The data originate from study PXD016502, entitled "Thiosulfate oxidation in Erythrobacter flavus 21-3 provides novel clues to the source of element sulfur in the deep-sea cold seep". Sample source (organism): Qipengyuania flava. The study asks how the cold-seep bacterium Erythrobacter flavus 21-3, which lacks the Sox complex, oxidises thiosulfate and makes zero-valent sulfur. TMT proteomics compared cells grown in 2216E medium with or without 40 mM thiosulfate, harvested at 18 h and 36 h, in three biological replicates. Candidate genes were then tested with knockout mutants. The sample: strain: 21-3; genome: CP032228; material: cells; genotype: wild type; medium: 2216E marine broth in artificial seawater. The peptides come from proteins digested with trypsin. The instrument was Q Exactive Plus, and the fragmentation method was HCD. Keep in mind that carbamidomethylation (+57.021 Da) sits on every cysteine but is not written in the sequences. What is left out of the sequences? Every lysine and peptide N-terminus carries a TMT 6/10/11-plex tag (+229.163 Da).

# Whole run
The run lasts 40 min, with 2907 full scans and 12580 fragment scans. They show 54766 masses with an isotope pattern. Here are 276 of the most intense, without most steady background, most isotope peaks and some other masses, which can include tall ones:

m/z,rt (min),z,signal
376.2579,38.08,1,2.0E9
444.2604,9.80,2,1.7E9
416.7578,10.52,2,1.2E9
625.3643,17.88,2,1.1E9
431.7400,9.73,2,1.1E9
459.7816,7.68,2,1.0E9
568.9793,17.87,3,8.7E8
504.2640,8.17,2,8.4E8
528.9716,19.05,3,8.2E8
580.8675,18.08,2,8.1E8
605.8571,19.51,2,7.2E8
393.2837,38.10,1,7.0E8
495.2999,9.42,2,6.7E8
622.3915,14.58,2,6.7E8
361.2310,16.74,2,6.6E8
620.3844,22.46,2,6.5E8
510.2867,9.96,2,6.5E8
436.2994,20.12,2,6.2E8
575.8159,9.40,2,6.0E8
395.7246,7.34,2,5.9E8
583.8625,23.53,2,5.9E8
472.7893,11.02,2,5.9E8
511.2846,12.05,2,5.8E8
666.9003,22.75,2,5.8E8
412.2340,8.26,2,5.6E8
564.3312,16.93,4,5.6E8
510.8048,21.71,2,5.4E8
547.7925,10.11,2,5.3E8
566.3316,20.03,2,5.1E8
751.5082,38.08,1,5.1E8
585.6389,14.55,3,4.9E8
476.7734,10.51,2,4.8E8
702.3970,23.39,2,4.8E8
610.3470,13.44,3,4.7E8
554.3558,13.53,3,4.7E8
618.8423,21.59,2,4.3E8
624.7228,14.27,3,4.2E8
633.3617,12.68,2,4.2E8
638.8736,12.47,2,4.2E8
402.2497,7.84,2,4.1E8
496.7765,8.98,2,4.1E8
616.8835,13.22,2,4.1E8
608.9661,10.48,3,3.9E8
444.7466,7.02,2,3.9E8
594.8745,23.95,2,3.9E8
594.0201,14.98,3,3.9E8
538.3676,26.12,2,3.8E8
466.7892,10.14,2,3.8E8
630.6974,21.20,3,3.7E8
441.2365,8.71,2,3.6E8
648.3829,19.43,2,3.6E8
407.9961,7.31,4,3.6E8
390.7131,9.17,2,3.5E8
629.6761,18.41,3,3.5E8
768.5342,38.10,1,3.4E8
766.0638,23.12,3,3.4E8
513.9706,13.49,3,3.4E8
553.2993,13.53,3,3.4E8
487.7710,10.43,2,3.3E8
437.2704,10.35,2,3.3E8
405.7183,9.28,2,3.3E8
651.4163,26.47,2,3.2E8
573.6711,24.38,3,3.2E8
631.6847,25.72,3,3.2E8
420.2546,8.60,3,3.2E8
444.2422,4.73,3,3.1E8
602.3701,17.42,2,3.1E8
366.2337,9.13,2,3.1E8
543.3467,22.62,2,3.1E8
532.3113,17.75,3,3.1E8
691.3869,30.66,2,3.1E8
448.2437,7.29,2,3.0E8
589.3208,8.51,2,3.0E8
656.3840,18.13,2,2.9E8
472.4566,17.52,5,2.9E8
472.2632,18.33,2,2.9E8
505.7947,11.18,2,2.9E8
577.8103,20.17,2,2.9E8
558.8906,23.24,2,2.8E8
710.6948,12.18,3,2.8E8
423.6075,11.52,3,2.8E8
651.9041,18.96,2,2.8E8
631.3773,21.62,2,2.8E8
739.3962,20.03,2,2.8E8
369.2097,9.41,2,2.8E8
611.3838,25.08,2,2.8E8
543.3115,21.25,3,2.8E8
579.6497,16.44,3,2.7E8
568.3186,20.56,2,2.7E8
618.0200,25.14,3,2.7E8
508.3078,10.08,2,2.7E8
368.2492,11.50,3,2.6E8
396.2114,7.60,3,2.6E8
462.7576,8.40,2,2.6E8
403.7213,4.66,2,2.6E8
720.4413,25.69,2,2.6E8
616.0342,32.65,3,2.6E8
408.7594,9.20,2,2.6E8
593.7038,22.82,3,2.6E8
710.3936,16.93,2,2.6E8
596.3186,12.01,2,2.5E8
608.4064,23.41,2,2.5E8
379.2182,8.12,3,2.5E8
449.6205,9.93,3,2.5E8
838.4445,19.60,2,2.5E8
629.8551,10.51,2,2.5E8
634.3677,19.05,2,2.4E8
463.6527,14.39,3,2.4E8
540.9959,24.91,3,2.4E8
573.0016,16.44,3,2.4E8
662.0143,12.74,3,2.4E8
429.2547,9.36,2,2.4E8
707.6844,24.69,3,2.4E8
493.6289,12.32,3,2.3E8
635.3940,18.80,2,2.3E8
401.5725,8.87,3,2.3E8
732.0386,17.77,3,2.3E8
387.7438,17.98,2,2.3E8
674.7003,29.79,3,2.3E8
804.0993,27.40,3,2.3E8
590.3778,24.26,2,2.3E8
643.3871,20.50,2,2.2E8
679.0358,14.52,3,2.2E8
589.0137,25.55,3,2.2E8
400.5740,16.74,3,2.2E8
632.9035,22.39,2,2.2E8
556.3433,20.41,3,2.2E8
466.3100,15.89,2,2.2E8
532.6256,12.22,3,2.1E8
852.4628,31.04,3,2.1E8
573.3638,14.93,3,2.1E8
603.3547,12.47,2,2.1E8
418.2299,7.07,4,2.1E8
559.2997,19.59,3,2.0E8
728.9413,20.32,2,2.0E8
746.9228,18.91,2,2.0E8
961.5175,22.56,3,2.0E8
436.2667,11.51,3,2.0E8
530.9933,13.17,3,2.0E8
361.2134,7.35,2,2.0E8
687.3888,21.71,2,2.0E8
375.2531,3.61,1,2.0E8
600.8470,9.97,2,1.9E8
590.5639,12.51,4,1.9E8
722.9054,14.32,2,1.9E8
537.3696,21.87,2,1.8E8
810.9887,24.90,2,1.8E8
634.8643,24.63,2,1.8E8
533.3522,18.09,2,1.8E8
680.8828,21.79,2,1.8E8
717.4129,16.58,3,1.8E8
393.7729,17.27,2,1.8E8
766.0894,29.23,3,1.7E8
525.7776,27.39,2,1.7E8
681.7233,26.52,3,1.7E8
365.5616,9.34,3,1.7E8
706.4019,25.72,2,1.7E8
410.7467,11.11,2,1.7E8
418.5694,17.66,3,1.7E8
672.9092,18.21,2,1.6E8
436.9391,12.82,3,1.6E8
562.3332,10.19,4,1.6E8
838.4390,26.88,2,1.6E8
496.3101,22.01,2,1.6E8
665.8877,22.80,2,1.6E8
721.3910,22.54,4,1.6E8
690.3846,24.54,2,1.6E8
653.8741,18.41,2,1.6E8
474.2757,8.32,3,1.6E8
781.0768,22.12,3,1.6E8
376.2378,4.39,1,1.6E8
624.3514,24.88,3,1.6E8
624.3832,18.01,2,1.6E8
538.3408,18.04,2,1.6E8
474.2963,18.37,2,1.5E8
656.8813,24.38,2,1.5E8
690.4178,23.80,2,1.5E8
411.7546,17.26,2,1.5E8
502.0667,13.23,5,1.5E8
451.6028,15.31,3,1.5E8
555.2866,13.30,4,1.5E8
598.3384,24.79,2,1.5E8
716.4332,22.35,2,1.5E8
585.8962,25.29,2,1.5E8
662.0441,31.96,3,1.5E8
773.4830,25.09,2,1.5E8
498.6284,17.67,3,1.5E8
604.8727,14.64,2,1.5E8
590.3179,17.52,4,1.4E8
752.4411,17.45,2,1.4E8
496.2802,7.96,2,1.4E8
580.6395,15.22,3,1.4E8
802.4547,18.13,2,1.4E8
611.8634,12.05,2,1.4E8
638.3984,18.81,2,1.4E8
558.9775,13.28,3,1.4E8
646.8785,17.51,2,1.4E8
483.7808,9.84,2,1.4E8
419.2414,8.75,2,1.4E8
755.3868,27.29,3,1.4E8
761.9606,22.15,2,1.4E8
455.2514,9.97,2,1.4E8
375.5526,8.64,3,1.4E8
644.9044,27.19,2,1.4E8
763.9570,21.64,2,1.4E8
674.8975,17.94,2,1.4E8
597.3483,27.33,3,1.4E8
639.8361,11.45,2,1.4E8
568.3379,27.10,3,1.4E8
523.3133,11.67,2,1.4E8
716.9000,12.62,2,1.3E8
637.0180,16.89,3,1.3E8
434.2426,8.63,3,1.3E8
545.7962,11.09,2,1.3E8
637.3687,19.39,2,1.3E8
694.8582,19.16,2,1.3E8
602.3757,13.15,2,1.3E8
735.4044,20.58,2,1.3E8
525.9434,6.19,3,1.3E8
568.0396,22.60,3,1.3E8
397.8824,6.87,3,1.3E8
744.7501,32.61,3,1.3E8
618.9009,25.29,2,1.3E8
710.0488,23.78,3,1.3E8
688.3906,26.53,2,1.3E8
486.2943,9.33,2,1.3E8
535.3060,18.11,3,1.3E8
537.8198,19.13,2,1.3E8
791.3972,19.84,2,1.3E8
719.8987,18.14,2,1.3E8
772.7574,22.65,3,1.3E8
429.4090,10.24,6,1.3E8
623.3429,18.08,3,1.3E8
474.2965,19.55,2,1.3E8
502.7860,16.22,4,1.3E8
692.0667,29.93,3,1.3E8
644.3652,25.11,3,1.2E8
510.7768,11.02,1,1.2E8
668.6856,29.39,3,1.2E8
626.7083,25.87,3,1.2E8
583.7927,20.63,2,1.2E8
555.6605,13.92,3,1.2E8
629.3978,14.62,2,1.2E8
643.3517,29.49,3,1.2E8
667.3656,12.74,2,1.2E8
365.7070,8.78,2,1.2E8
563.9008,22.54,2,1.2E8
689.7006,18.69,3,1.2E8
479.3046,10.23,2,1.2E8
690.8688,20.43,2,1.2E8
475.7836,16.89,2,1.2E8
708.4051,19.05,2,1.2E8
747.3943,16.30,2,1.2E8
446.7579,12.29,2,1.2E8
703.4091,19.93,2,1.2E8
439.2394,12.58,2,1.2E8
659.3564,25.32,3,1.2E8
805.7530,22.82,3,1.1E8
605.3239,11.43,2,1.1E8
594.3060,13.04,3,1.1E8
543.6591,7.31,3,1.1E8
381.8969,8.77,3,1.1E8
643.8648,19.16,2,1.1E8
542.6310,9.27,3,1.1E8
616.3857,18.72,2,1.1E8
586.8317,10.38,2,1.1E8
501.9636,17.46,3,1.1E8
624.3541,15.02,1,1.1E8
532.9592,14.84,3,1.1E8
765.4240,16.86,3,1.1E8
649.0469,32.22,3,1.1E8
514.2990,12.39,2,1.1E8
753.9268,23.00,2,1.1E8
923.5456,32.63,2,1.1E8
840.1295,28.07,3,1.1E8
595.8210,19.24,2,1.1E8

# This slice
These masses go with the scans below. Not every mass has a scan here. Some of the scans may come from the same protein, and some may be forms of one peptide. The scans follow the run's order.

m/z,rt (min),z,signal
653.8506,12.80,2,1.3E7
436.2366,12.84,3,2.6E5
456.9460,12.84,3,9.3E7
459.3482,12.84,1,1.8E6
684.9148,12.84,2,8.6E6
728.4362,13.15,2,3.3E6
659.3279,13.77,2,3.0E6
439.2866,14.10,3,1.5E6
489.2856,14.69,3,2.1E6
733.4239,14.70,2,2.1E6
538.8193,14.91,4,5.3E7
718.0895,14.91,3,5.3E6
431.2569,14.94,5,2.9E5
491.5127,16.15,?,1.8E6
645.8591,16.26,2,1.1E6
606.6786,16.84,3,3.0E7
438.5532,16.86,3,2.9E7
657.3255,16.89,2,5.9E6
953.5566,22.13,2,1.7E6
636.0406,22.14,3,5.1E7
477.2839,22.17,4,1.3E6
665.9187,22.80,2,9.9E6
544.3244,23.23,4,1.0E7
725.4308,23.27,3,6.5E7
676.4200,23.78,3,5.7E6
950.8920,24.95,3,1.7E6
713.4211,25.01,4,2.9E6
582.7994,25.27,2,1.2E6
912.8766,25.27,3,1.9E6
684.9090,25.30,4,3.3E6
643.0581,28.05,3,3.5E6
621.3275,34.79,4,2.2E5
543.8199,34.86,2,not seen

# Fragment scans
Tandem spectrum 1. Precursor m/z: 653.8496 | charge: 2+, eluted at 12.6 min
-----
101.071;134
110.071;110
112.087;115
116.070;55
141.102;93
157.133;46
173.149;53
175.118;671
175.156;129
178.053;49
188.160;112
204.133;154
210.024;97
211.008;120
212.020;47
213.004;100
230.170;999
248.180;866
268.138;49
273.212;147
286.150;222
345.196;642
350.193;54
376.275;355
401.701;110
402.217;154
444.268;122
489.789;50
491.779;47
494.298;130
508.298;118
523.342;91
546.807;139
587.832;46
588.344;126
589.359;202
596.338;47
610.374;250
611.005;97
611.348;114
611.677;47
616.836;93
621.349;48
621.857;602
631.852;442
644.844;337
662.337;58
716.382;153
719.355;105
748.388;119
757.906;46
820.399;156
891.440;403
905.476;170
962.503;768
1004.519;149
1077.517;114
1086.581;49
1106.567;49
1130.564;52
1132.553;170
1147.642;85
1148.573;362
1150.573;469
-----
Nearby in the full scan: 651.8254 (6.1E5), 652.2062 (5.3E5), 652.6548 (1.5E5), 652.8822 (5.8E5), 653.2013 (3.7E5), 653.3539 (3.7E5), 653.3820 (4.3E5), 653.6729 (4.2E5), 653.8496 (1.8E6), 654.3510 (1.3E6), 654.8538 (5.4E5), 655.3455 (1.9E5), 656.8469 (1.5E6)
Ion assignments:
175.118,y1 +R
588.344,y5
905.476,y8 +PYG
962.503,y9 +G
345.196,b1 +D
402.217,b2 +G
662.337,b4 +PY
719.355,b5 +G
820.399,b6 +T
891.440,b7 +A
1004.519,b8 +I
286.150,y2-NH3
644.844,precursor-H2O++
101.071,imm(Q)
112.087,imm(R-NH3)
230.170,whole tag
Top hit: DGPYGTAIQR
Estimated confidence: 99%
Alternatives: none in contention
Source protein: Methionine synthase (D0Y83_05860, A0A5P6NA23, Qipengyuania flava)

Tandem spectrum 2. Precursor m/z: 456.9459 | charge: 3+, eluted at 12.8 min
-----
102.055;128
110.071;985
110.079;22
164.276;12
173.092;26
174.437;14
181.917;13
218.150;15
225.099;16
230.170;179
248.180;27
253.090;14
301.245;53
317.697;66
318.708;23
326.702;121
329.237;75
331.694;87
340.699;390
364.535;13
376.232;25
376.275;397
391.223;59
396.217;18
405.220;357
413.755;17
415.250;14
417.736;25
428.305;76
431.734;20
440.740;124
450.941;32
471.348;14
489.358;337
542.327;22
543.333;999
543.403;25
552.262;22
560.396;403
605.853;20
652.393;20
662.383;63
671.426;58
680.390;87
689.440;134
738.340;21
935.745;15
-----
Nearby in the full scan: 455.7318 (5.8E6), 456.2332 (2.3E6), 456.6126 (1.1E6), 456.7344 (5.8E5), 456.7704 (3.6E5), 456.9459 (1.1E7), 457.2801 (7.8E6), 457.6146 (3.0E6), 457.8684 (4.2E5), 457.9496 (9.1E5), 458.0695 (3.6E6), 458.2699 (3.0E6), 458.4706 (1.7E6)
Ion assignments:
376.275,y1 +K
489.358,y2 +L
560.396,y3 +A
689.440,y4 +E
413.755,y5++ +H
329.237,b1 +V
428.305,b2 +V
543.333,b3 +D
680.390,b4 +H
340.699,b4++
405.220,b5++ +E
440.740,b6++ +A
471.348,y2-H2O
671.426,y4-H2O
662.383,b4-H2O
331.694,b4-H2O++
396.217,b5-H2O++
431.734,b6-H2O++
301.245,a1
652.393,a4
450.941,precursor-H2O+++
225.099,int. DH-CO
253.090,int. DH
102.055,imm(E)
110.071,imm(H)
230.170,whole tag
Top hit: VVDHEALK
Estimated confidence: 99%
Alternatives: none in contention
Source protein: Large ribosomal subunit protein uL15 (rplO, A0A222ETG0, Qipengyuania flava)

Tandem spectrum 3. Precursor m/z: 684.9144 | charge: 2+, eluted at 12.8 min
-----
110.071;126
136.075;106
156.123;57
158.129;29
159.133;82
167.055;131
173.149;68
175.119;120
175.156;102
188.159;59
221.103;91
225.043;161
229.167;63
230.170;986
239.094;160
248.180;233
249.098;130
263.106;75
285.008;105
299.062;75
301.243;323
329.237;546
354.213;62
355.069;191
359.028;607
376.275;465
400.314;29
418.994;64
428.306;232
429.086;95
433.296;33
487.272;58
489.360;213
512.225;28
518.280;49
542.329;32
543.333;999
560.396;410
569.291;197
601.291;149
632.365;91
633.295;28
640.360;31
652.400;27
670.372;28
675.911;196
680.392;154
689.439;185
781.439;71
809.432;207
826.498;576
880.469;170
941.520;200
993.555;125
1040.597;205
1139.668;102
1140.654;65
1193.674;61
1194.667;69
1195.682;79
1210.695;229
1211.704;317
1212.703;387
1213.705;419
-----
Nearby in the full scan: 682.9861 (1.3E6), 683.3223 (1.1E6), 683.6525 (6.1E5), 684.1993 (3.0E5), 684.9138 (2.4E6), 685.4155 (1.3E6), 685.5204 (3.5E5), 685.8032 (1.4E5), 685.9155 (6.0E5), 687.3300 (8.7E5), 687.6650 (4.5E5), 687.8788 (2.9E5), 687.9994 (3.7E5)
The same neutral mass as scan 2, at another charge and at about the same time. Shared peaks include scan 2's b1, b2, b3, b4, y1, y2, y3 and y4.
Ion assignments:
376.275,y1 +K
489.360,y2 +L
560.396,y3 +A
689.439,y4 +E
826.498,y5 +H
941.520,y6 +D
1040.597,y7 +V
329.237,b1 +V
428.306,b2 +V
543.333,b3 +D
680.392,b4 +H
809.432,b5 +E
880.469,b6 +A
993.555,b7 +L
301.243,a1
400.314,a2
652.400,a4
781.439,a5
675.911,precursor-H2O++
110.071,imm(H)
230.170,whole tag
Top hit: VVDHEALK
Estimated confidence: 99%
Alternatives: none in contention
Source protein: Large ribosomal subunit protein uL15 (rplO, A0A222ETG0, Qipengyuania flava)

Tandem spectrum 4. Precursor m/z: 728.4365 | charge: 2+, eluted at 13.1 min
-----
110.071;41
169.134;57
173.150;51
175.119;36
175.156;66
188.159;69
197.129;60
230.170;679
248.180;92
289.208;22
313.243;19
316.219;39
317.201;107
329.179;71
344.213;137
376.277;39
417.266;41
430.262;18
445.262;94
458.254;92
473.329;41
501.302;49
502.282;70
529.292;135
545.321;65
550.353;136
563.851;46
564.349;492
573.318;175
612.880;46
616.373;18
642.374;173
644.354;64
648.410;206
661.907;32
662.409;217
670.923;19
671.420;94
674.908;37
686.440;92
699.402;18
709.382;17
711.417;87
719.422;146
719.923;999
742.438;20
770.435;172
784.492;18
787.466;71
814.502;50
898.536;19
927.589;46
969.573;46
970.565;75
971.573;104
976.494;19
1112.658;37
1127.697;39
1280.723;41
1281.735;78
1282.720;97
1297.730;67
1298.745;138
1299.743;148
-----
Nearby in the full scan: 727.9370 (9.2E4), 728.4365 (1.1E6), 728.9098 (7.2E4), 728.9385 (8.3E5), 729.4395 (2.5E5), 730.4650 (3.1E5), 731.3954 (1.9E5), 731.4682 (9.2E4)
Ion assignments:
329.179,y3 +PVN
686.440,y4 +K
814.502,y5 +Q
927.589,y6 +L
1112.658,y8 +NA
344.213,b1 +N
458.254,b2 +N
529.292,b3 +A
642.374,b4 +L
770.435,b5 +Q
1127.697,b6 +K
564.349,b6++
612.880,b7++ +P
662.409,b8++ +V
316.219,a1
430.262,a2
501.302,a3
742.438,a5
719.422,precursor-H2O++
719.923,precursor-NH3++
169.134,int. PV-CO
197.129,int. PV
230.170,whole tag
Top hit: NNALQKPVN
Estimated confidence: 99%
Alternatives: none in contention
Source protein: DM2 domain-containing protein (D0Y83_00545, A0A222ES53, Qipengyuania flava)

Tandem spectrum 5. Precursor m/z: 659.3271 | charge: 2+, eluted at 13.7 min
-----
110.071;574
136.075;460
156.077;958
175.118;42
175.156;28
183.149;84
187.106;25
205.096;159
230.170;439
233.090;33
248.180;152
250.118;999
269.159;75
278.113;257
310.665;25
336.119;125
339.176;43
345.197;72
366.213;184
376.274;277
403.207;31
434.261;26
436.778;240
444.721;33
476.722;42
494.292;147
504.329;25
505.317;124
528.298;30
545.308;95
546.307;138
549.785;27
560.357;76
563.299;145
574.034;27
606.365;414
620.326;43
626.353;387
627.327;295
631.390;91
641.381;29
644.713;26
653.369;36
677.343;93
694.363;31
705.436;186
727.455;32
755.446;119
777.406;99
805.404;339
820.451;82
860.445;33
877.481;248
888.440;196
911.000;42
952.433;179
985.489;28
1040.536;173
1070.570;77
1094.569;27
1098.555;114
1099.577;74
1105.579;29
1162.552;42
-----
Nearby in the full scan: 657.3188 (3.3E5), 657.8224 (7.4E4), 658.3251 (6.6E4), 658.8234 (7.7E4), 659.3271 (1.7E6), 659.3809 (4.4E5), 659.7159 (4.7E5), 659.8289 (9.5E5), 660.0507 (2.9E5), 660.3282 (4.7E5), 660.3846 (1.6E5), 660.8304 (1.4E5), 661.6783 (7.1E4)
Ion assignments:
156.077,y1 +H
269.159,y2 +L
366.213,y3 +P
434.261,b2 +GF
563.299,b3 +E
620.326,b4 +G
677.343,b5 +G
805.404,b6 +Q
952.433,b7 +M(ox)
888.440,b7-CH4SO
985.489,b8-CH4SO
777.406,a6
627.327,precursor-CH4SO++
110.071,imm(H)
230.170,whole tag
Top hit: GFEGGQM(ox)PLH
Estimated confidence: 99%
Alternatives: none in contention
Source protein: Large ribosomal subunit protein uL15 (rplO, A0A222ETG0, Qipengyuania flava)

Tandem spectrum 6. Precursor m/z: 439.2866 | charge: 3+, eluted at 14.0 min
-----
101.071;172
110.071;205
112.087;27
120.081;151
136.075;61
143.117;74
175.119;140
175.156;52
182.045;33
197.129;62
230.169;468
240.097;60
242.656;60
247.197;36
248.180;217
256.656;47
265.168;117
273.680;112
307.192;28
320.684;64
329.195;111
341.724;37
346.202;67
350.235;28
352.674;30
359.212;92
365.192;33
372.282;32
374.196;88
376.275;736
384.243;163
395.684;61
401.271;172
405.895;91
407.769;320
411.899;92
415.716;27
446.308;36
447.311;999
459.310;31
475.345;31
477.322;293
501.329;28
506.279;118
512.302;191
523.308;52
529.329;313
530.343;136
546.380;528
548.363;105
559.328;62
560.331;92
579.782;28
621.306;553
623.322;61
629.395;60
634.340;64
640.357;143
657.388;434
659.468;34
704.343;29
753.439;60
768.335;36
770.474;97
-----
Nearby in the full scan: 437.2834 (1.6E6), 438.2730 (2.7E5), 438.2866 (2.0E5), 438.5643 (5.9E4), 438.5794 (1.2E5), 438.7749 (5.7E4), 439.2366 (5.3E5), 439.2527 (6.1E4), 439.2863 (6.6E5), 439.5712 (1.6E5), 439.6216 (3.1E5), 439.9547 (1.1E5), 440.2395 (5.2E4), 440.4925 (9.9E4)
Ion assignments: nothing assigned
Top hit: not identified

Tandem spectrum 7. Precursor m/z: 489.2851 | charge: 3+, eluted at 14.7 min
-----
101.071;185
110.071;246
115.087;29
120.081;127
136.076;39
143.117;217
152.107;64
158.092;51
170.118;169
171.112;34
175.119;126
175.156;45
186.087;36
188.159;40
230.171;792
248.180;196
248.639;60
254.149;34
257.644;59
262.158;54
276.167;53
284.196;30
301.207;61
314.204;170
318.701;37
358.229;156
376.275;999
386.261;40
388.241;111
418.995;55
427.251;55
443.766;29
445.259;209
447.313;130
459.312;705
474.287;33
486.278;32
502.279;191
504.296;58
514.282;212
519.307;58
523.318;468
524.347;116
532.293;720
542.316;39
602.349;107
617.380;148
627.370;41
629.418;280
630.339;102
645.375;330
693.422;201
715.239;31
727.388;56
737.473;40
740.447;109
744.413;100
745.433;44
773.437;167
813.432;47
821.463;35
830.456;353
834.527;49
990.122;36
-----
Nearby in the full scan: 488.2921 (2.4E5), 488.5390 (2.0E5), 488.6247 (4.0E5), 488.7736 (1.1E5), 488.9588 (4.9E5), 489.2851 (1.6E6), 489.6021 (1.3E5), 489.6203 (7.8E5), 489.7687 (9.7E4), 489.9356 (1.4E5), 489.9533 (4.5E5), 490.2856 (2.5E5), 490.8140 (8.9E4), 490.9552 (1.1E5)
Ion assignments:
376.275,y1 +K
262.158,y2++ +M(ox)
318.701,y3++ +I
693.422,y4 +G
358.229,b1 +Q
445.259,b2 +S
532.293,b3 +S
645.375,b4 +I
773.437,b5 +Q
830.456,b6 +G
459.312,y2-CH4SO
629.418,y4-CH4SO
427.251,b2-H2O
514.282,b3-H2O
627.370,b4-H2O
813.432,b6-NH3
504.296,a3
617.380,a4
143.117,int. GI-CO
158.092,int. QG-CO
171.112,int. GI
186.087,int. QG
101.071,imm(Q)
230.171,whole tag
Top hit: QSSIQGIM(ox)K
Estimated confidence: 99%
Alternatives: none in contention
Source protein: UDP-glucose 6-dehydrogenase (D0Y83_12550, A0A5P6NDJ2, Qipengyuania flava)

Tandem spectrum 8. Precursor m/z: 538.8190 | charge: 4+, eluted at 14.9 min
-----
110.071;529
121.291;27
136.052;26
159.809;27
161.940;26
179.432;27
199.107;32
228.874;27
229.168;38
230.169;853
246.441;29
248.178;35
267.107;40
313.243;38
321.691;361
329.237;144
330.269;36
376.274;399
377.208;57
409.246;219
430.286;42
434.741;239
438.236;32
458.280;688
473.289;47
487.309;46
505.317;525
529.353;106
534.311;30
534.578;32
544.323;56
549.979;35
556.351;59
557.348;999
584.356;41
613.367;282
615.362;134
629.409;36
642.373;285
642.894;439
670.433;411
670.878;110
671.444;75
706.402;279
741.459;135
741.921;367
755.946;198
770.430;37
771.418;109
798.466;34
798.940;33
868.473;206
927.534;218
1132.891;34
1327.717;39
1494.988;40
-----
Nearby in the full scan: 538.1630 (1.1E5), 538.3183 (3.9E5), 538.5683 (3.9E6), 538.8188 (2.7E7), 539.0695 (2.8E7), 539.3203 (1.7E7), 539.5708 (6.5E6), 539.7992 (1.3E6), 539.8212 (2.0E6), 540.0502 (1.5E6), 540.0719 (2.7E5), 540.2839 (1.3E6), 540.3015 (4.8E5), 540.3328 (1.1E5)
Ion assignments:
376.274,y1 +K
505.317,y2 +E
642.373,y3 +H
321.691,y3++
771.418,y4 +E
868.473,y5 +P
434.741,y5++
613.367,y6++ +K
409.246,y6+++
670.878,y7++ +D
706.402,y8++ +A
741.921,y9++ +A
798.466,y10++ +I
329.237,b1 +V
458.280,b2 +E
557.348,b3 +V
670.433,b4 +I
741.459,b5 +A
927.534,b7 +AD
642.894,b8++ +K
755.946,b10++ +PE
549.979,b11+++ +H
487.309,y2-H2O
377.208,y4-H2O++
430.286,a2
529.353,a3
534.311,precursor-H2O++++
267.107,int. EH
473.289,int. DK
584.356,int. KPE
615.362,int. AADK
110.071,imm(H)
230.169,whole tag
Top hit: VEVIAADKPEHEK
Estimated confidence: 99%
Alternatives: none in contention
Source protein: Large ribosomal subunit protein uL15 (rplO, A0A222ETG0, Qipengyuania flava)

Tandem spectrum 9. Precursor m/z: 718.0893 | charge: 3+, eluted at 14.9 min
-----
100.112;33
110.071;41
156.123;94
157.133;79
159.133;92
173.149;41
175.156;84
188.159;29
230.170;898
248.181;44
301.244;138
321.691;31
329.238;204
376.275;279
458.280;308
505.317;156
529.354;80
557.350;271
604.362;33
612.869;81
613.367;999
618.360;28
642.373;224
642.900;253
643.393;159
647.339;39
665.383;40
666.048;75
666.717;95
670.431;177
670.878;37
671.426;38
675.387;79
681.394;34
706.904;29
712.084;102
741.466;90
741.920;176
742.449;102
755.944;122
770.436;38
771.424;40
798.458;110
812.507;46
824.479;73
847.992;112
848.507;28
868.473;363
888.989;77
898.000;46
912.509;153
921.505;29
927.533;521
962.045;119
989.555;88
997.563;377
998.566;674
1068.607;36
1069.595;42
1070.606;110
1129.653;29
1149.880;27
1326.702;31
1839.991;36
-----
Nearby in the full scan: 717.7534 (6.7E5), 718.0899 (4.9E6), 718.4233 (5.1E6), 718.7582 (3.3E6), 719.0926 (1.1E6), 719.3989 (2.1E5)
Same neutral mass as scan 8, at another charge and at about the same time. Shared peaks include that scan's y3, y3++, y4, y5, y6++, y7++, y9++ and y10++.
Ion assignments:
376.275,y1 +K
505.317,y2 +E
642.373,y3 +H
321.691,y3++
771.424,y4 +E
868.473,y5 +P
613.367,y6++ +K
670.878,y7++ +D
741.920,y9++ +AA
798.458,y10++ +I
847.992,y11++ +V
912.509,y12++ +E
329.238,b1 +V
458.280,b2 +E
557.350,b3 +V
670.431,b4 +I
741.466,b5 +A
812.507,b6 +A
927.533,b7 +D
642.900,b8++ +K
755.944,b10++ +PE
824.479,b11++ +H
888.989,b12++ +E
604.362,y6-H2O++
301.244,a1
529.354,a3
712.084,precursor-H2O+++
110.071,imm(H)
230.170,whole tag
Top hit: VEVIAADKPEHEK
Estimated confidence: 99%
Alternatives: none in contention
Source protein: Large ribosomal subunit protein uL15 (rplO, A0A222ETG0, Qipengyuania flava)

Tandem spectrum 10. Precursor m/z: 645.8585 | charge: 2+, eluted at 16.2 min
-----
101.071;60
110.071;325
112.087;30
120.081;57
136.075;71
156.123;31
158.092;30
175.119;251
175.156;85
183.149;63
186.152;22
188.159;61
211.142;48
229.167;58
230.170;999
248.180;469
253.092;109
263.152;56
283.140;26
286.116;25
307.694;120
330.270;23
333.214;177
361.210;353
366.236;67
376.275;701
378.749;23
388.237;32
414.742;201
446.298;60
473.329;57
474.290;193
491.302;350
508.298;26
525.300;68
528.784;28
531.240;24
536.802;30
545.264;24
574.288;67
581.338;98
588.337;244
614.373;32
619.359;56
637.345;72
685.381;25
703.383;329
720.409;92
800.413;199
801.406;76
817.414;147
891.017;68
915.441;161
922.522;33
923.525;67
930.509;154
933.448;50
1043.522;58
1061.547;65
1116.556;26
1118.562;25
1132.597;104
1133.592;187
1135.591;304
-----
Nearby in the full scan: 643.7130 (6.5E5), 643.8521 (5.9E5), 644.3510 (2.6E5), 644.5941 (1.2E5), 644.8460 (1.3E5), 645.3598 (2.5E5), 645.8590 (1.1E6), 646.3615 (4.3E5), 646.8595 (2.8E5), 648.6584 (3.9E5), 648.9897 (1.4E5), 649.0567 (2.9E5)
Ion assignments:
376.275,y1 +K
491.302,y2 +D
703.383,y4 +PD
817.414,y5 +N
930.509,y6 +I
361.210,b1 +M
474.290,b2 +I
588.337,b3 +N
685.381,b4 +P
800.413,b5 +D
915.441,b6 +D
333.214,a1
446.298,a2
637.345,precursor-NH3++
230.170,whole tag
Top hit: MINPDDK
Estimated confidence: 99%
Alternatives: none in contention
Source protein: DM2 domain-containing protein (D0Y83_00545, A0A222ES53, Qipengyuania flava)

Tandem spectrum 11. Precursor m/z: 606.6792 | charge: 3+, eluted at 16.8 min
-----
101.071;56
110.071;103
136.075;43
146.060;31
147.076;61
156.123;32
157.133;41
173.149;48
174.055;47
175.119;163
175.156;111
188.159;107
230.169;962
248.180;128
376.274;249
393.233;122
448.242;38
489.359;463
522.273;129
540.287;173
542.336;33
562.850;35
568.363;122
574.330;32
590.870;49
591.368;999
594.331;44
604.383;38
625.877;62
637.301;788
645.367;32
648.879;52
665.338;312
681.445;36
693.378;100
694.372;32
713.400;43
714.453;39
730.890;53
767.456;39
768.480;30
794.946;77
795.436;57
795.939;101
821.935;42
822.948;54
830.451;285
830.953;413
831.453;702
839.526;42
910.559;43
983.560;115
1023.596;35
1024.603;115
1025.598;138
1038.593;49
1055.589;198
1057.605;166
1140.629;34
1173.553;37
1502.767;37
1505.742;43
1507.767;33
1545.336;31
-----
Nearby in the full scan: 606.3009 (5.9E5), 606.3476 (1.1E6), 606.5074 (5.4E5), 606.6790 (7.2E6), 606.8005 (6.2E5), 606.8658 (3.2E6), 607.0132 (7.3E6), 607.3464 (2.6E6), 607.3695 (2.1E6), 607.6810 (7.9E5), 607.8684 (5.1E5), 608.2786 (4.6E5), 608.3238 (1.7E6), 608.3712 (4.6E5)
Ion assignments: nothing assigned
Top hit: unassigned

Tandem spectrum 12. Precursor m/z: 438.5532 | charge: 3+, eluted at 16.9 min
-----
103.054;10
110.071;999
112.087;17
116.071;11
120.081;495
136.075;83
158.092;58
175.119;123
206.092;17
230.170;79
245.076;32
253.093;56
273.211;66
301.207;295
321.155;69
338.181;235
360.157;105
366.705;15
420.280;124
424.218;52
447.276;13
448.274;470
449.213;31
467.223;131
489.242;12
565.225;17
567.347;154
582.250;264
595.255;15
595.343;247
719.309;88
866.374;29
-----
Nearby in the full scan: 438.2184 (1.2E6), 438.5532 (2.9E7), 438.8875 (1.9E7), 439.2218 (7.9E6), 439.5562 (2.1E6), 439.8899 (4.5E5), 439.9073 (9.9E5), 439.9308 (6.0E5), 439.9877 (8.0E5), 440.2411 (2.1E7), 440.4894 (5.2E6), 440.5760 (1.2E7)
Ion assignments:
175.119,y1 +R
338.181,y2 +Y
467.223,y3 +E
582.250,y4 +D
719.309,y5 +H
360.157,y5++
866.374,y6 +F
301.207,b1 +A
448.274,b2 +F
595.343,b3 +F
366.705,b4++ +H
424.218,b5++ +D
158.092,y1-NH3
321.155,y2-NH3
449.213,y3-H2O
565.225,y4-NH3
273.211,a1
420.280,a2
567.347,a3
245.076,int. DE
253.093,int. HD
110.071,imm(H)
112.087,imm(R-NH3)
120.081,imm(F)
136.075,imm(Y)
230.170,whole tag
Top hit: AFFHDEYR
Estimated confidence: 99%
Alternatives: none in contention
Source protein: 3-hydroxyisobutyryl-CoA hydrolase (D0Y83_05975, A0A5P6NA15, Qipengyuania flava)

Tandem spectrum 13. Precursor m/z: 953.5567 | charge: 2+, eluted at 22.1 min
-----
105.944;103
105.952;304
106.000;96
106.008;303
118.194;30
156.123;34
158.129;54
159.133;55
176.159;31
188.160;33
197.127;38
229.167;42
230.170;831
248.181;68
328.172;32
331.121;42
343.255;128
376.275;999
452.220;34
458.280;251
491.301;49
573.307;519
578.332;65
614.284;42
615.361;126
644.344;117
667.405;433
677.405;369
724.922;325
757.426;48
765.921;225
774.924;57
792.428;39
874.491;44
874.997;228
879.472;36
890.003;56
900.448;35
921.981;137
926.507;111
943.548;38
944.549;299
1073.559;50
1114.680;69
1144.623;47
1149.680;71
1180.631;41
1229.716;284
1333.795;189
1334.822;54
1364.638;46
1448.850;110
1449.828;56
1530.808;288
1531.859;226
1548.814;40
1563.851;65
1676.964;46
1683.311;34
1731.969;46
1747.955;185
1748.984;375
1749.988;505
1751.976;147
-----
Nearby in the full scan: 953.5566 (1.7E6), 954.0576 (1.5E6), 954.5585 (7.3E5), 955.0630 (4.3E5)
Ion assignments:
376.275,y1 +K
491.301,y2 +D
578.332,y3 +S
677.405,y4 +V
792.428,y5 +D
1149.680,y6 +K
1333.795,y8 +AL
667.405,y8++
1448.850,y9 +D
724.922,y9++
1563.851,y10 +D
343.255,b1 +L
458.280,b2 +D
573.307,b3 +D
644.344,b4 +A
757.426,b5 +L
1114.680,b6 +K
1229.716,b7 +D
615.361,b7++
765.921,b10++ +VSD
944.549,precursor-H2O++
230.170,whole tag
Top hit: LDDALKDVSDK
Estimated confidence: 99%
Alternatives: none in contention
Source protein: UDP-glucose 6-dehydrogenase (D0Y83_12550, A0A5P6NDJ2, Qipengyuania flava)

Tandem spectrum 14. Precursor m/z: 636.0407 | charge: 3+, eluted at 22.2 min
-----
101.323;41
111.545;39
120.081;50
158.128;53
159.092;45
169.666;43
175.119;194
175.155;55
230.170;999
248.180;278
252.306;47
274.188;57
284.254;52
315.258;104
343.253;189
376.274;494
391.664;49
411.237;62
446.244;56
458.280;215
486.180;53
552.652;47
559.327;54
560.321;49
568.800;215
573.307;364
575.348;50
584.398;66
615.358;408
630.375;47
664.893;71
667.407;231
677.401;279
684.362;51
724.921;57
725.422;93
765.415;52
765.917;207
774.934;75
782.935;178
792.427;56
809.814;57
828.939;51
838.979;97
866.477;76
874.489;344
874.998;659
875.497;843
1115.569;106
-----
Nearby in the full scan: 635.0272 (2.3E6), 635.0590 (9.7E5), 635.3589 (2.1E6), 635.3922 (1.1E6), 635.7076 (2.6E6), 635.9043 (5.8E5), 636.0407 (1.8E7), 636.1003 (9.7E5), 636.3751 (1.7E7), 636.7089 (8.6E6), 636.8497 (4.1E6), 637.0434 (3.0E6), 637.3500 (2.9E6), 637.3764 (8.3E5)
The same neutral mass as scan 13, in a different charge state and at about the same time. Shared peaks include that scan's b3, b7++, b10++, y1, y4, y5, y8++ and y9++.
Ion assignments:
376.274,y1 +K
677.401,y4 +VSD
792.427,y5 +D
575.348,y6++ +K
667.407,y8++ +AL
724.921,y9++ +D
343.253,b1 +L
458.280,b2 +D
573.307,b3 +D
615.358,b7++
664.893,b8++ +V
765.917,b10++ +SD
560.321,y3-H2O
315.258,a1
230.170,whole tag
725.422,y9++ iso1
Top hit: LDDALKDVSDK
Estimated confidence: 99%
Alternatives: none in contention
Source protein: UDP-glucose 6-dehydrogenase (D0Y83_12550, A0A5P6NDJ2, Qipengyuania flava)

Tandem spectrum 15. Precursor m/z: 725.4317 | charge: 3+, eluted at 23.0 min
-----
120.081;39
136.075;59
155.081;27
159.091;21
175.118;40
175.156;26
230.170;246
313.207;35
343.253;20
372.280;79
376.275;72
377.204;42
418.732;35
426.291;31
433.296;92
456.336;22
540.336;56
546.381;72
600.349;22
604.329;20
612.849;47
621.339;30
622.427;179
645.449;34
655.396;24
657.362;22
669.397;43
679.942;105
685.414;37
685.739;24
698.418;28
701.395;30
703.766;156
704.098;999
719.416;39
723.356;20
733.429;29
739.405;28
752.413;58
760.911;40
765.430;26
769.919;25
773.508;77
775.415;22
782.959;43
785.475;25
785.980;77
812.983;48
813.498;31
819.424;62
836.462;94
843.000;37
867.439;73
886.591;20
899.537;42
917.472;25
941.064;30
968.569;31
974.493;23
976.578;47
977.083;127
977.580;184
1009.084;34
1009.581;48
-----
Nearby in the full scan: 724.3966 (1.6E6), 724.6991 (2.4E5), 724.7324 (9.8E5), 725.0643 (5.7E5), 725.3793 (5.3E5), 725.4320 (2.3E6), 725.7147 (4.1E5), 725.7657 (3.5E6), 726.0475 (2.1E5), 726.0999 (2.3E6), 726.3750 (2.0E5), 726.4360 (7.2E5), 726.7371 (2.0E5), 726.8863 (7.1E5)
Ion assignments:
376.275,y1 +K
433.296,y2 +G
546.381,y3 +I
645.449,y4 +V
773.508,y6 +GA
886.591,y7 +L
622.427,y8++ +K
679.942,y9++ +D
785.980,y11++ +PD
843.000,y12++ +N
899.537,y13++ +I
377.204,b1 +M(ox)
604.329,b3 +IN
765.430,b10++
426.291,b2-CH4SO
540.336,b3-CH4SO
752.413,b5-CH4SO
867.439,b6-CH4SO
704.098,precursor-CH4SO+++
230.170,whole tag
Top hit: M(ox)INPDDKLGAVIGK
Estimated confidence: 99%
Alternatives: none in contention
Source protein: DM2 domain-containing protein (D0Y83_00545, A0A222ES53, Qipengyuania flava)

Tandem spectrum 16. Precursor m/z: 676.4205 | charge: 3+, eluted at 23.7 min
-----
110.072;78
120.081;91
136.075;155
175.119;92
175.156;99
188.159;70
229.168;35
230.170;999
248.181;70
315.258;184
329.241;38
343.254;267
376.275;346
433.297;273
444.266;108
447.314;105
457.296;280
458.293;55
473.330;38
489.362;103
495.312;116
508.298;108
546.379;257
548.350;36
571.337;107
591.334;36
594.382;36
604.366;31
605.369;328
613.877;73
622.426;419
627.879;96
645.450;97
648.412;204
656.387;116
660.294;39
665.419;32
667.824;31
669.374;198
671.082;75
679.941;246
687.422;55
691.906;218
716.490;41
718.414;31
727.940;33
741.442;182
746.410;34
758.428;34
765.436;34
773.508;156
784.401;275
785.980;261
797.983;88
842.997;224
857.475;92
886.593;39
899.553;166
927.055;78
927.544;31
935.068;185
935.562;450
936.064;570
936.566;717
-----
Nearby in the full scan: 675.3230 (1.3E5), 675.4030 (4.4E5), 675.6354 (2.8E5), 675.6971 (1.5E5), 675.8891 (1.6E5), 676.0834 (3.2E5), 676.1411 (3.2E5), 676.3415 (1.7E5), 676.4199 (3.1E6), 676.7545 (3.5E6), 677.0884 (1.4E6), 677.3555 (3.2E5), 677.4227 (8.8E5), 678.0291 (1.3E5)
Compared with scan 15, this peptide measures about 147.03 Da lighter. The peaks in common include that scan's y3, y4, y6, y7, y8++, y9++, y11++ and y12++. Moved by the same mass, divided by the ion's charge: that scan's b3 to 457.296 (b2 here), b10++ to 691.906 (b9++ here).
Ion assignments:
376.275,y1 +K
433.297,y2 +G
546.379,y3 +I
645.450,y4 +V
716.490,y5 +A
773.508,y6 +G
886.593,y7 +L
622.426,y8++ +K
679.941,y9++ +D
785.980,y11++ +PD
842.997,y12++ +N
343.254,b1 +I
457.296,b2 +N
669.374,b4 +PD
784.401,b5 +D
571.337,b6++ +K
627.879,b7++ +L
656.387,b8++ +G
691.906,b9++ +A
741.442,b10++ +V
797.983,b11++ +I
315.258,a1
230.170,whole tag
Top hit: INPDDKLGAVIGK
Estimated confidence: 99%
Alternatives: none in contention
Source protein: DM2 domain-containing protein (D0Y83_00545, A0A222ES53, Qipengyuania flava)

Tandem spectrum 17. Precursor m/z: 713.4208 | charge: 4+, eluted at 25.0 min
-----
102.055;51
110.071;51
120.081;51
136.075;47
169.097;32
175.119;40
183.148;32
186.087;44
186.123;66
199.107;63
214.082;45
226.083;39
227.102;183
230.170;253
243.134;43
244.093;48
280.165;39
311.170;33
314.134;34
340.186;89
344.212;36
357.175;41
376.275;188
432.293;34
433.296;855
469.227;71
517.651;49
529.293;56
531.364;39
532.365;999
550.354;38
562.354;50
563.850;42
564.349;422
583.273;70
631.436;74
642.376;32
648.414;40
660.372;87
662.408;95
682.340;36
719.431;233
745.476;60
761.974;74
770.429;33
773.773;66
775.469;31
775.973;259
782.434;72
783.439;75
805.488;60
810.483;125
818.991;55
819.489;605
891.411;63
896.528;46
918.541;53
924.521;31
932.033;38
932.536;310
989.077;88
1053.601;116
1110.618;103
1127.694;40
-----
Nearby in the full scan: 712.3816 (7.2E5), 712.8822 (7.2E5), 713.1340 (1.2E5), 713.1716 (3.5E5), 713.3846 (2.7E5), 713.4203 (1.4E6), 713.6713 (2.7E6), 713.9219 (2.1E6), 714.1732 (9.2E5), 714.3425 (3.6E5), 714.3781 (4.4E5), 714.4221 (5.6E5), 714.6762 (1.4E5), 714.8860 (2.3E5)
Against scan 4, this peptide measures about 1394.80 Da heavier. Shared peaks include scan 4's b1, b3, b4, b5, b6, b6++ and b8++.
Ion assignments:
376.275,y1 +K
433.296,y2 +G
532.365,y3 +V
631.436,y4 +V
745.476,y5 +N
344.212,b1 +N
529.293,b3 +NA
642.376,b4 +L
770.429,b5 +Q
1127.694,b6 +K
564.349,b6++
662.408,b8++ +PV
719.431,b9++ +N
775.973,b10++ +L
819.489,b11++ +S
932.536,b13++ +PE
989.077,b14++ +L
1053.601,b15++ +E
1110.618,b16++ +N
810.483,b11-H2O++
186.087,int. NA
199.107,int. PE-CO
226.083,int. EN-H2O
227.102,int. PE
243.134,int. EL
244.093,int. EN
311.170,int. PVN
314.134,int. SPE
340.186,int. PEL
357.175,int. LEN
469.227,int. PELE
583.273,int. PELEN
682.340,int. PELENV
102.055,imm(E)
230.170,whole tag
Top hit: NNALQKPVNLSPELENVVGK
Estimated confidence: 99%
Alternatives: none in contention
Source protein: DM2 domain-containing protein (D0Y83_00545, A0A222ES53, Qipengyuania flava)

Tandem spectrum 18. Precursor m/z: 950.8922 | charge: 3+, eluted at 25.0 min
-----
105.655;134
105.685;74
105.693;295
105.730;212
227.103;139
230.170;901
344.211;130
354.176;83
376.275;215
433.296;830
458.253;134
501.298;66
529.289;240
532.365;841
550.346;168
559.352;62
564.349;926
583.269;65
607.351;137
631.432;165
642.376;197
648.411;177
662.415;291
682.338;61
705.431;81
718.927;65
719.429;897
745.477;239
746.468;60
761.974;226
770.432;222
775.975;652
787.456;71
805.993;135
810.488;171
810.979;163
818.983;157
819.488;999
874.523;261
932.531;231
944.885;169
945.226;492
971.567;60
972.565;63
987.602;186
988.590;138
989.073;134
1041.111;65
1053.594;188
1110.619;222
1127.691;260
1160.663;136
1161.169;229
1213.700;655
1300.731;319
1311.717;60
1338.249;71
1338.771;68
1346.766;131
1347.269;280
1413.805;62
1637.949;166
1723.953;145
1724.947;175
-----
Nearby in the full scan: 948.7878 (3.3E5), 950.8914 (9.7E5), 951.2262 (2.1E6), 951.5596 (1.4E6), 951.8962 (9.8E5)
The same neutral mass as scan 17, in a different charge state and at about the same time. Shared peaks include scan 17's b14++, b15++, b16++, y1, y2, y3, y4 and y5.
Ion assignments:
376.275,y1 +K
433.296,y2 +G
532.365,y3 +V
631.432,y4 +V
745.477,y5 +N
874.523,y6 +E
987.602,y7 +L
1213.700,y9 +PE
607.351,y9++
1300.731,y10 +S
1413.805,y11 +L
1723.953,y14 +PVN
1041.111,y15++ +K
344.211,b1 +N
458.253,b2 +N
529.289,b3 +A
642.376,b4 +L
770.432,b5 +Q
1127.691,b6 +K
564.349,b6++
662.415,b8++ +PV
719.429,b9++ +N
775.975,b10++ +L
1637.949,b11 +S
819.488,b11++
932.531,b13++ +PE
989.073,b14++ +L
1053.594,b15++ +E
1110.619,b16++ +N
810.488,b11-H2O++
810.979,b11-NH3++
501.298,a3
944.885,precursor-H2O+++
945.226,precursor-NH3+++
227.103,int. PE
583.269,int. PELEN
682.338,int. PELENV
230.170,whole tag
1724.947,y14 iso1
Top hit: NNALQKPVNLSPELENVVGK
Estimated confidence: 99%
Alternatives: none in contention
Source protein: DM2 domain-containing protein (D0Y83_00545, A0A222ES53, Qipengyuania flava)

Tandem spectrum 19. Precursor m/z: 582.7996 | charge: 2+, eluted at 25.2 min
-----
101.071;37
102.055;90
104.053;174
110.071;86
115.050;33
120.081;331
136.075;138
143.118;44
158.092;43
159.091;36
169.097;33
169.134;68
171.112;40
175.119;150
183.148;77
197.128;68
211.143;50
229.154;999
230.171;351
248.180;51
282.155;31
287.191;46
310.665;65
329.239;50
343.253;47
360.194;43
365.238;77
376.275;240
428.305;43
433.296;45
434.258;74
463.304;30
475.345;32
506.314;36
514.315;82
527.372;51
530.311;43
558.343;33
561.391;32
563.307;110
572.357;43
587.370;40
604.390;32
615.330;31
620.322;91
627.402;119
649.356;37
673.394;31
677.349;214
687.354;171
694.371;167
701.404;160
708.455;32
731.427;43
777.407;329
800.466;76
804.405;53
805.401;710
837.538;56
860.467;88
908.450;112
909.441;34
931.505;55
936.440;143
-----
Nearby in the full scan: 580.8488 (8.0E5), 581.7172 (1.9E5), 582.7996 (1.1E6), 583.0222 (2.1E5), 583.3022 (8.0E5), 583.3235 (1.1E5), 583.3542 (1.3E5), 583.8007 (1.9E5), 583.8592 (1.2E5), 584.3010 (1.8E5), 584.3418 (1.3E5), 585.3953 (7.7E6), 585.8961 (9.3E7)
Relative to scan 5, the neutral mass is about 153.05 Da lighter. The peaks in common include scan 5's b2, b4, b5 and b6.
Ion assignments:
229.154,y2 +PL
360.194,y3 +M
287.191,b1 +G
434.258,b2 +F
620.322,b4 +EG
677.349,b5 +G
805.401,b6 +Q
936.440,b7 +M
211.143,y2-H2O
777.407,a6
908.450,a7
115.050,int. GG
101.071,imm(Q)
102.055,imm(E)
104.053,imm(M)
120.081,imm(F)
230.171,whole tag
Top hit: GFEGGQMPL
Estimated confidence: 99%
Alternatives: none in contention
Source protein: Large ribosomal subunit protein uL15 (rplO, A0A222ETG0, Qipengyuania flava)

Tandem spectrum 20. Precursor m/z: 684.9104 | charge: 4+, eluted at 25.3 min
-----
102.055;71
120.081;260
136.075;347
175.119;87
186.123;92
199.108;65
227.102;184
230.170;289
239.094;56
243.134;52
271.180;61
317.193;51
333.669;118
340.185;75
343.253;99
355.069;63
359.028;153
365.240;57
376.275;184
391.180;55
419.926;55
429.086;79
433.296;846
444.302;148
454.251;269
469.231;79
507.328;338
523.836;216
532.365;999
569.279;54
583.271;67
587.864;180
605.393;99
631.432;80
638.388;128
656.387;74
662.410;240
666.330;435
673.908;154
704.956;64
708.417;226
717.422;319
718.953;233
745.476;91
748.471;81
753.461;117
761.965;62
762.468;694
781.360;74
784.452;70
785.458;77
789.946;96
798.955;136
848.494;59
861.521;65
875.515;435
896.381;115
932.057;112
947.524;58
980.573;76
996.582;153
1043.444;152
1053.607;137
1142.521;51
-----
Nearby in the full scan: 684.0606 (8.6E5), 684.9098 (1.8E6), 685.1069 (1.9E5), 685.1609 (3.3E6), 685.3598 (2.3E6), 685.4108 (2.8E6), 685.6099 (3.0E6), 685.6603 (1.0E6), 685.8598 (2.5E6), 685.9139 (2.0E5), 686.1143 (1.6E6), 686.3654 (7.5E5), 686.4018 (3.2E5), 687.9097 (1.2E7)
Compared with scan 17, the neutral mass is about 114.04 Da lighter. The peaks in common include scan 17's y1, y2, y3, y4 and y5. Moved by the same mass, divided by the ion's charge: that scan's b5 to 656.387 (b4 here), b6++ to 507.328 (b5++ here), b8++ to 605.393 (b7++ here), b9++ to 662.410 (b8++ here), b10++ to 718.953 (b9++ here).
Ion assignments:
376.275,y1 +K
433.296,y2 +G
532.365,y3 +V
631.432,y4 +V
745.476,y5 +N
656.387,b4
507.328,b5++ +K
605.393,b7++ +PV
662.410,b8++ +N
718.953,b9++ +L
762.468,b10++ +S
875.515,b12++ +PE
932.057,b13++ +L
996.582,b14++ +E
1053.607,b15++ +N
753.461,b10-H2O++
199.108,int. PE-CO
227.102,int. PE
243.134,int. EL
340.185,int. PEL
469.231,int. PELE
583.271,int. PELEN
102.055,imm(E)
230.170,whole tag
Top hit: NALQKPVNLSPELENVVGK
Estimated confidence: 99%
Alternatives: none in contention
Source protein: DM2 domain-containing protein (D0Y83_00545, A0A222ES53, Qipengyuania flava)

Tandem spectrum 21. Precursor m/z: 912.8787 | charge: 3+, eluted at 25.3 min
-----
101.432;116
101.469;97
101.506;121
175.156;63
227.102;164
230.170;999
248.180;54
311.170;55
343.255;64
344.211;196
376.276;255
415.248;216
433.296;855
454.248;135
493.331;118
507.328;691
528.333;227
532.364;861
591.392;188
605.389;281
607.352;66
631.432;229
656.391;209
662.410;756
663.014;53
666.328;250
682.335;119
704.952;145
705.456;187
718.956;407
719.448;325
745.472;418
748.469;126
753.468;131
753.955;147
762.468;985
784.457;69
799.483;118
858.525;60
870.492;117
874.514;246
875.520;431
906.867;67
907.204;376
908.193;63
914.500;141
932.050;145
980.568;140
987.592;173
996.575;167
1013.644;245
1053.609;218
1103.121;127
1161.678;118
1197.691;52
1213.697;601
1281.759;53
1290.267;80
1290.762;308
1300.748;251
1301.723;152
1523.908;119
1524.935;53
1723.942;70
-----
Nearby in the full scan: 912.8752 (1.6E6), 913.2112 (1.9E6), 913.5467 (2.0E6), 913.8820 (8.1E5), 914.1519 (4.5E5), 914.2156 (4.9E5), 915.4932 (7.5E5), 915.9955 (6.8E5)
Same neutral mass as scan 20, at another charge and at about the same time. Shared peaks include scan 20's b13++, b14++, b15++, y1, y2, y3, y4 and y5.
Ion assignments:
376.276,y1 +K
433.296,y2 +G
532.364,y3 +V
631.432,y4 +V
745.472,y5 +N
874.514,y6 +E
987.592,y7 +L
1213.697,y9 +PE
607.352,y9++
1300.748,y10 +S
1161.678,y17++
344.211,b1 +N
415.248,b2 +A
528.333,b3 +L
656.391,b4 +Q
1013.644,b5 +K
507.328,b5++
605.389,b7++ +PV
662.410,b8++ +N
718.956,b9++ +L
1523.908,b10 +S
762.468,b10++
875.520,b12++ +PE
932.050,b13++ +L
996.575,b14++ +E
1053.609,b15++ +N
1103.121,b16++ +V
753.468,b10-H2O++
753.955,b10-NH3++
906.867,precursor-H2O+++
907.204,precursor-NH3+++
227.102,int. PE
311.170,int. PVN
682.335,int. PELENV
230.170,whole tag
Top hit: NALQKPVNLSPELENVVGK
Estimated confidence: 99%
Alternatives: none in contention
Source protein: DM2 domain-containing protein (D0Y83_00545, A0A222ES53, Qipengyuania flava)

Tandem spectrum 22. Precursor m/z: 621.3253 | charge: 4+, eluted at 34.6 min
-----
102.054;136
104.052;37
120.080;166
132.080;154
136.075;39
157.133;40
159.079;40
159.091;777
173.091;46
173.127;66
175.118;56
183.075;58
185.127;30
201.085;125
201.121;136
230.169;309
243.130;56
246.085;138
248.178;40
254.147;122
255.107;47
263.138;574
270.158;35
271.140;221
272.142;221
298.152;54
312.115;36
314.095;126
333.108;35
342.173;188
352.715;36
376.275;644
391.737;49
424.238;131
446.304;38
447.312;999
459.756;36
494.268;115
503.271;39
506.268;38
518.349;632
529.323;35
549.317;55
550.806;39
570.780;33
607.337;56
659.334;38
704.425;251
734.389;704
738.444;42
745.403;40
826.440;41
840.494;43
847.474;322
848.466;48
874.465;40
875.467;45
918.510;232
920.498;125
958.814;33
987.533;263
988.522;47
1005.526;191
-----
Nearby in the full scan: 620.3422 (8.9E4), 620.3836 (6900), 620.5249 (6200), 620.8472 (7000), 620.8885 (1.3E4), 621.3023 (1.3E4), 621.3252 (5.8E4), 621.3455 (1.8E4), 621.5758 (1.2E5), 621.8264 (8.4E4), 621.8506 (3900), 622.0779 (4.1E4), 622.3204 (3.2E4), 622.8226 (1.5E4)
Ion assignments:
376.275,y1 +K
447.312,y2 +A
518.349,y3 +A
704.425,y4 +W
352.715,y4++
920.498,y6 +SE
734.389,b4
847.474,b5 +L
918.510,b6 +A
987.533,b7-H2O
157.133,int. LA-CO
173.091,int. EA-CO
173.127,int. SL-CO
183.075,int. EA-H2O
185.127,int. LA
201.085,int. EA
201.121,int. SL
102.054,imm(E)
120.080,imm(F)
159.091,imm(W)
230.169,whole tag
Top hit: FEDILASLEAEDSEWAAK
Estimated confidence: 99%
Alternatives: none in contention
Source protein: 3-hydroxyisobutyryl-CoA hydrolase (D0Y83_05975, A0A5P6NA15, Qipengyuania flava)

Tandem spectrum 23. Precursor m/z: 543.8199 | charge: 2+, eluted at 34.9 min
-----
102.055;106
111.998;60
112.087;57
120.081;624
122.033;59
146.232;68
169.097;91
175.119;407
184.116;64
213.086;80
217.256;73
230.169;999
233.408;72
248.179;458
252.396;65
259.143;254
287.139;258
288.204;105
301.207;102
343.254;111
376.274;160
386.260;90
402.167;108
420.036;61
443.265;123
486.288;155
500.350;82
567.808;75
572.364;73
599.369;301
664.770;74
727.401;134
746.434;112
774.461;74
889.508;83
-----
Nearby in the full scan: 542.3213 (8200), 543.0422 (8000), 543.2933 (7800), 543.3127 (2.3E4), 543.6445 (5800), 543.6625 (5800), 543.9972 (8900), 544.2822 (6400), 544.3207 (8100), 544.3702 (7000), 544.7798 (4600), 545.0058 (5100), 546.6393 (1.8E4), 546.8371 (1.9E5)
Ion assignments: nothing assigned
Top hit: unknown

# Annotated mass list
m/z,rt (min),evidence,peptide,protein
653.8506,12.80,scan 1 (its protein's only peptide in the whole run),DGPYGTAIQR,Methionine synthase (A0A5P6NA23) (rests on one peptide)
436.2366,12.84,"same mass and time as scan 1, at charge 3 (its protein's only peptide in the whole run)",DGPYGTAIQR,Methionine synthase (A0A5P6NA23) (rests on one peptide)
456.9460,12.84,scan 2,VVDHEALK,rplO
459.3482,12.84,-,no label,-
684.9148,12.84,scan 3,VVDHEALK,rplO
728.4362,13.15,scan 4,NNALQKPVN,DM2 domain-containing protein (A0A222ES53)
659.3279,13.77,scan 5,GFEGGQM(ox)PLH,rplO
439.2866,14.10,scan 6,no label,-
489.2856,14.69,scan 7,QSSIQGIM(ox)K,UDP-glucose 6-dehydrogenase (A0A5P6NDJ2)
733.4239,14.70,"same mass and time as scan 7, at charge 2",QSSIQGIM(ox)K,UDP-glucose 6-dehydrogenase (A0A5P6NDJ2)
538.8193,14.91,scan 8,VEVIAADKPEHEK,rplO
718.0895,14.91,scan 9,VEVIAADKPEHEK,rplO
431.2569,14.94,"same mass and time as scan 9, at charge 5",VEVIAADKPEHEK,rplO
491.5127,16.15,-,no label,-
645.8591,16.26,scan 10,MINPDDK,DM2 domain-containing protein (A0A222ES53)
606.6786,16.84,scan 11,no label,-
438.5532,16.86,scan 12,AFFHDEYR,3-hydroxyisobutyryl-CoA hydrolase (A0A5P6NA15)
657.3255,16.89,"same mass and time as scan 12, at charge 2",AFFHDEYR,3-hydroxyisobutyryl-CoA hydrolase (A0A5P6NA15)
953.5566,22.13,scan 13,LDDALKDVSDK,UDP-glucose 6-dehydrogenase (A0A5P6NDJ2)
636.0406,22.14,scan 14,LDDALKDVSDK,UDP-glucose 6-dehydrogenase (A0A5P6NDJ2)
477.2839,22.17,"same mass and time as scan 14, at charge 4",LDDALKDVSDK,UDP-glucose 6-dehydrogenase (A0A5P6NDJ2)
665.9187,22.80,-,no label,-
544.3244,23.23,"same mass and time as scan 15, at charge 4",M(ox)INPDDKLGAVIGK,DM2 domain-containing protein (A0A222ES53)
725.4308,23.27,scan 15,M(ox)INPDDKLGAVIGK,DM2 domain-containing protein (A0A222ES53)
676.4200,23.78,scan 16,INPDDKLGAVIGK,DM2 domain-containing protein (A0A222ES53)
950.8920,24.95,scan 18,NNALQKPVNLSPELENVVGK,DM2 domain-containing protein (A0A222ES53)
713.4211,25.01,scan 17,NNALQKPVNLSPELENVVGK,DM2 domain-containing protein (A0A222ES53)
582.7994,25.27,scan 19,GFEGGQMPL,rplO
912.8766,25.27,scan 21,NALQKPVNLSPELENVVGK,DM2 domain-containing protein (A0A222ES53)
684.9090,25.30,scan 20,NALQKPVNLSPELENVVGK,DM2 domain-containing protein (A0A222ES53)
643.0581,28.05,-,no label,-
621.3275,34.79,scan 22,FEDILASLEAEDSEWAAK,3-hydroxyisobutyryl-CoA hydrolase (A0A5P6NA15)
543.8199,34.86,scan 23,no label,-

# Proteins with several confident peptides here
- Scans 2, 3, 5, 8, 9 and 19: 4 peptides of Large ribosomal subunit protein uL15 (rplO, A0A222ETG0, Qipengyuania flava). These scans cover residues 48-57, 95-102 and 148-160 of its 174 residues.
- Scans 4, 10, 15, 16, 17, 18, 20 and 21: 6 peptides of DM2 domain-containing protein (D0Y83_00545, A0A222ES53, Qipengyuania flava). These scans cover residues 5-24 and 53-66 of its 83 residues.
- Scans 7, 13 and 14: 2 peptides of UDP-glucose 6-dehydrogenase (D0Y83_12550, A0A5P6NDJ2, Qipengyuania flava). These scans cover residues 315-323 and 368-378 of its 388 residues.
- Scans 12 and 22: 2 peptides of 3-hydroxyisobutyryl-CoA hydrolase (D0Y83_05975, A0A5P6NA15, Qipengyuania flava). These scans cover residues 84-91 and 236-253 of its 350 residues.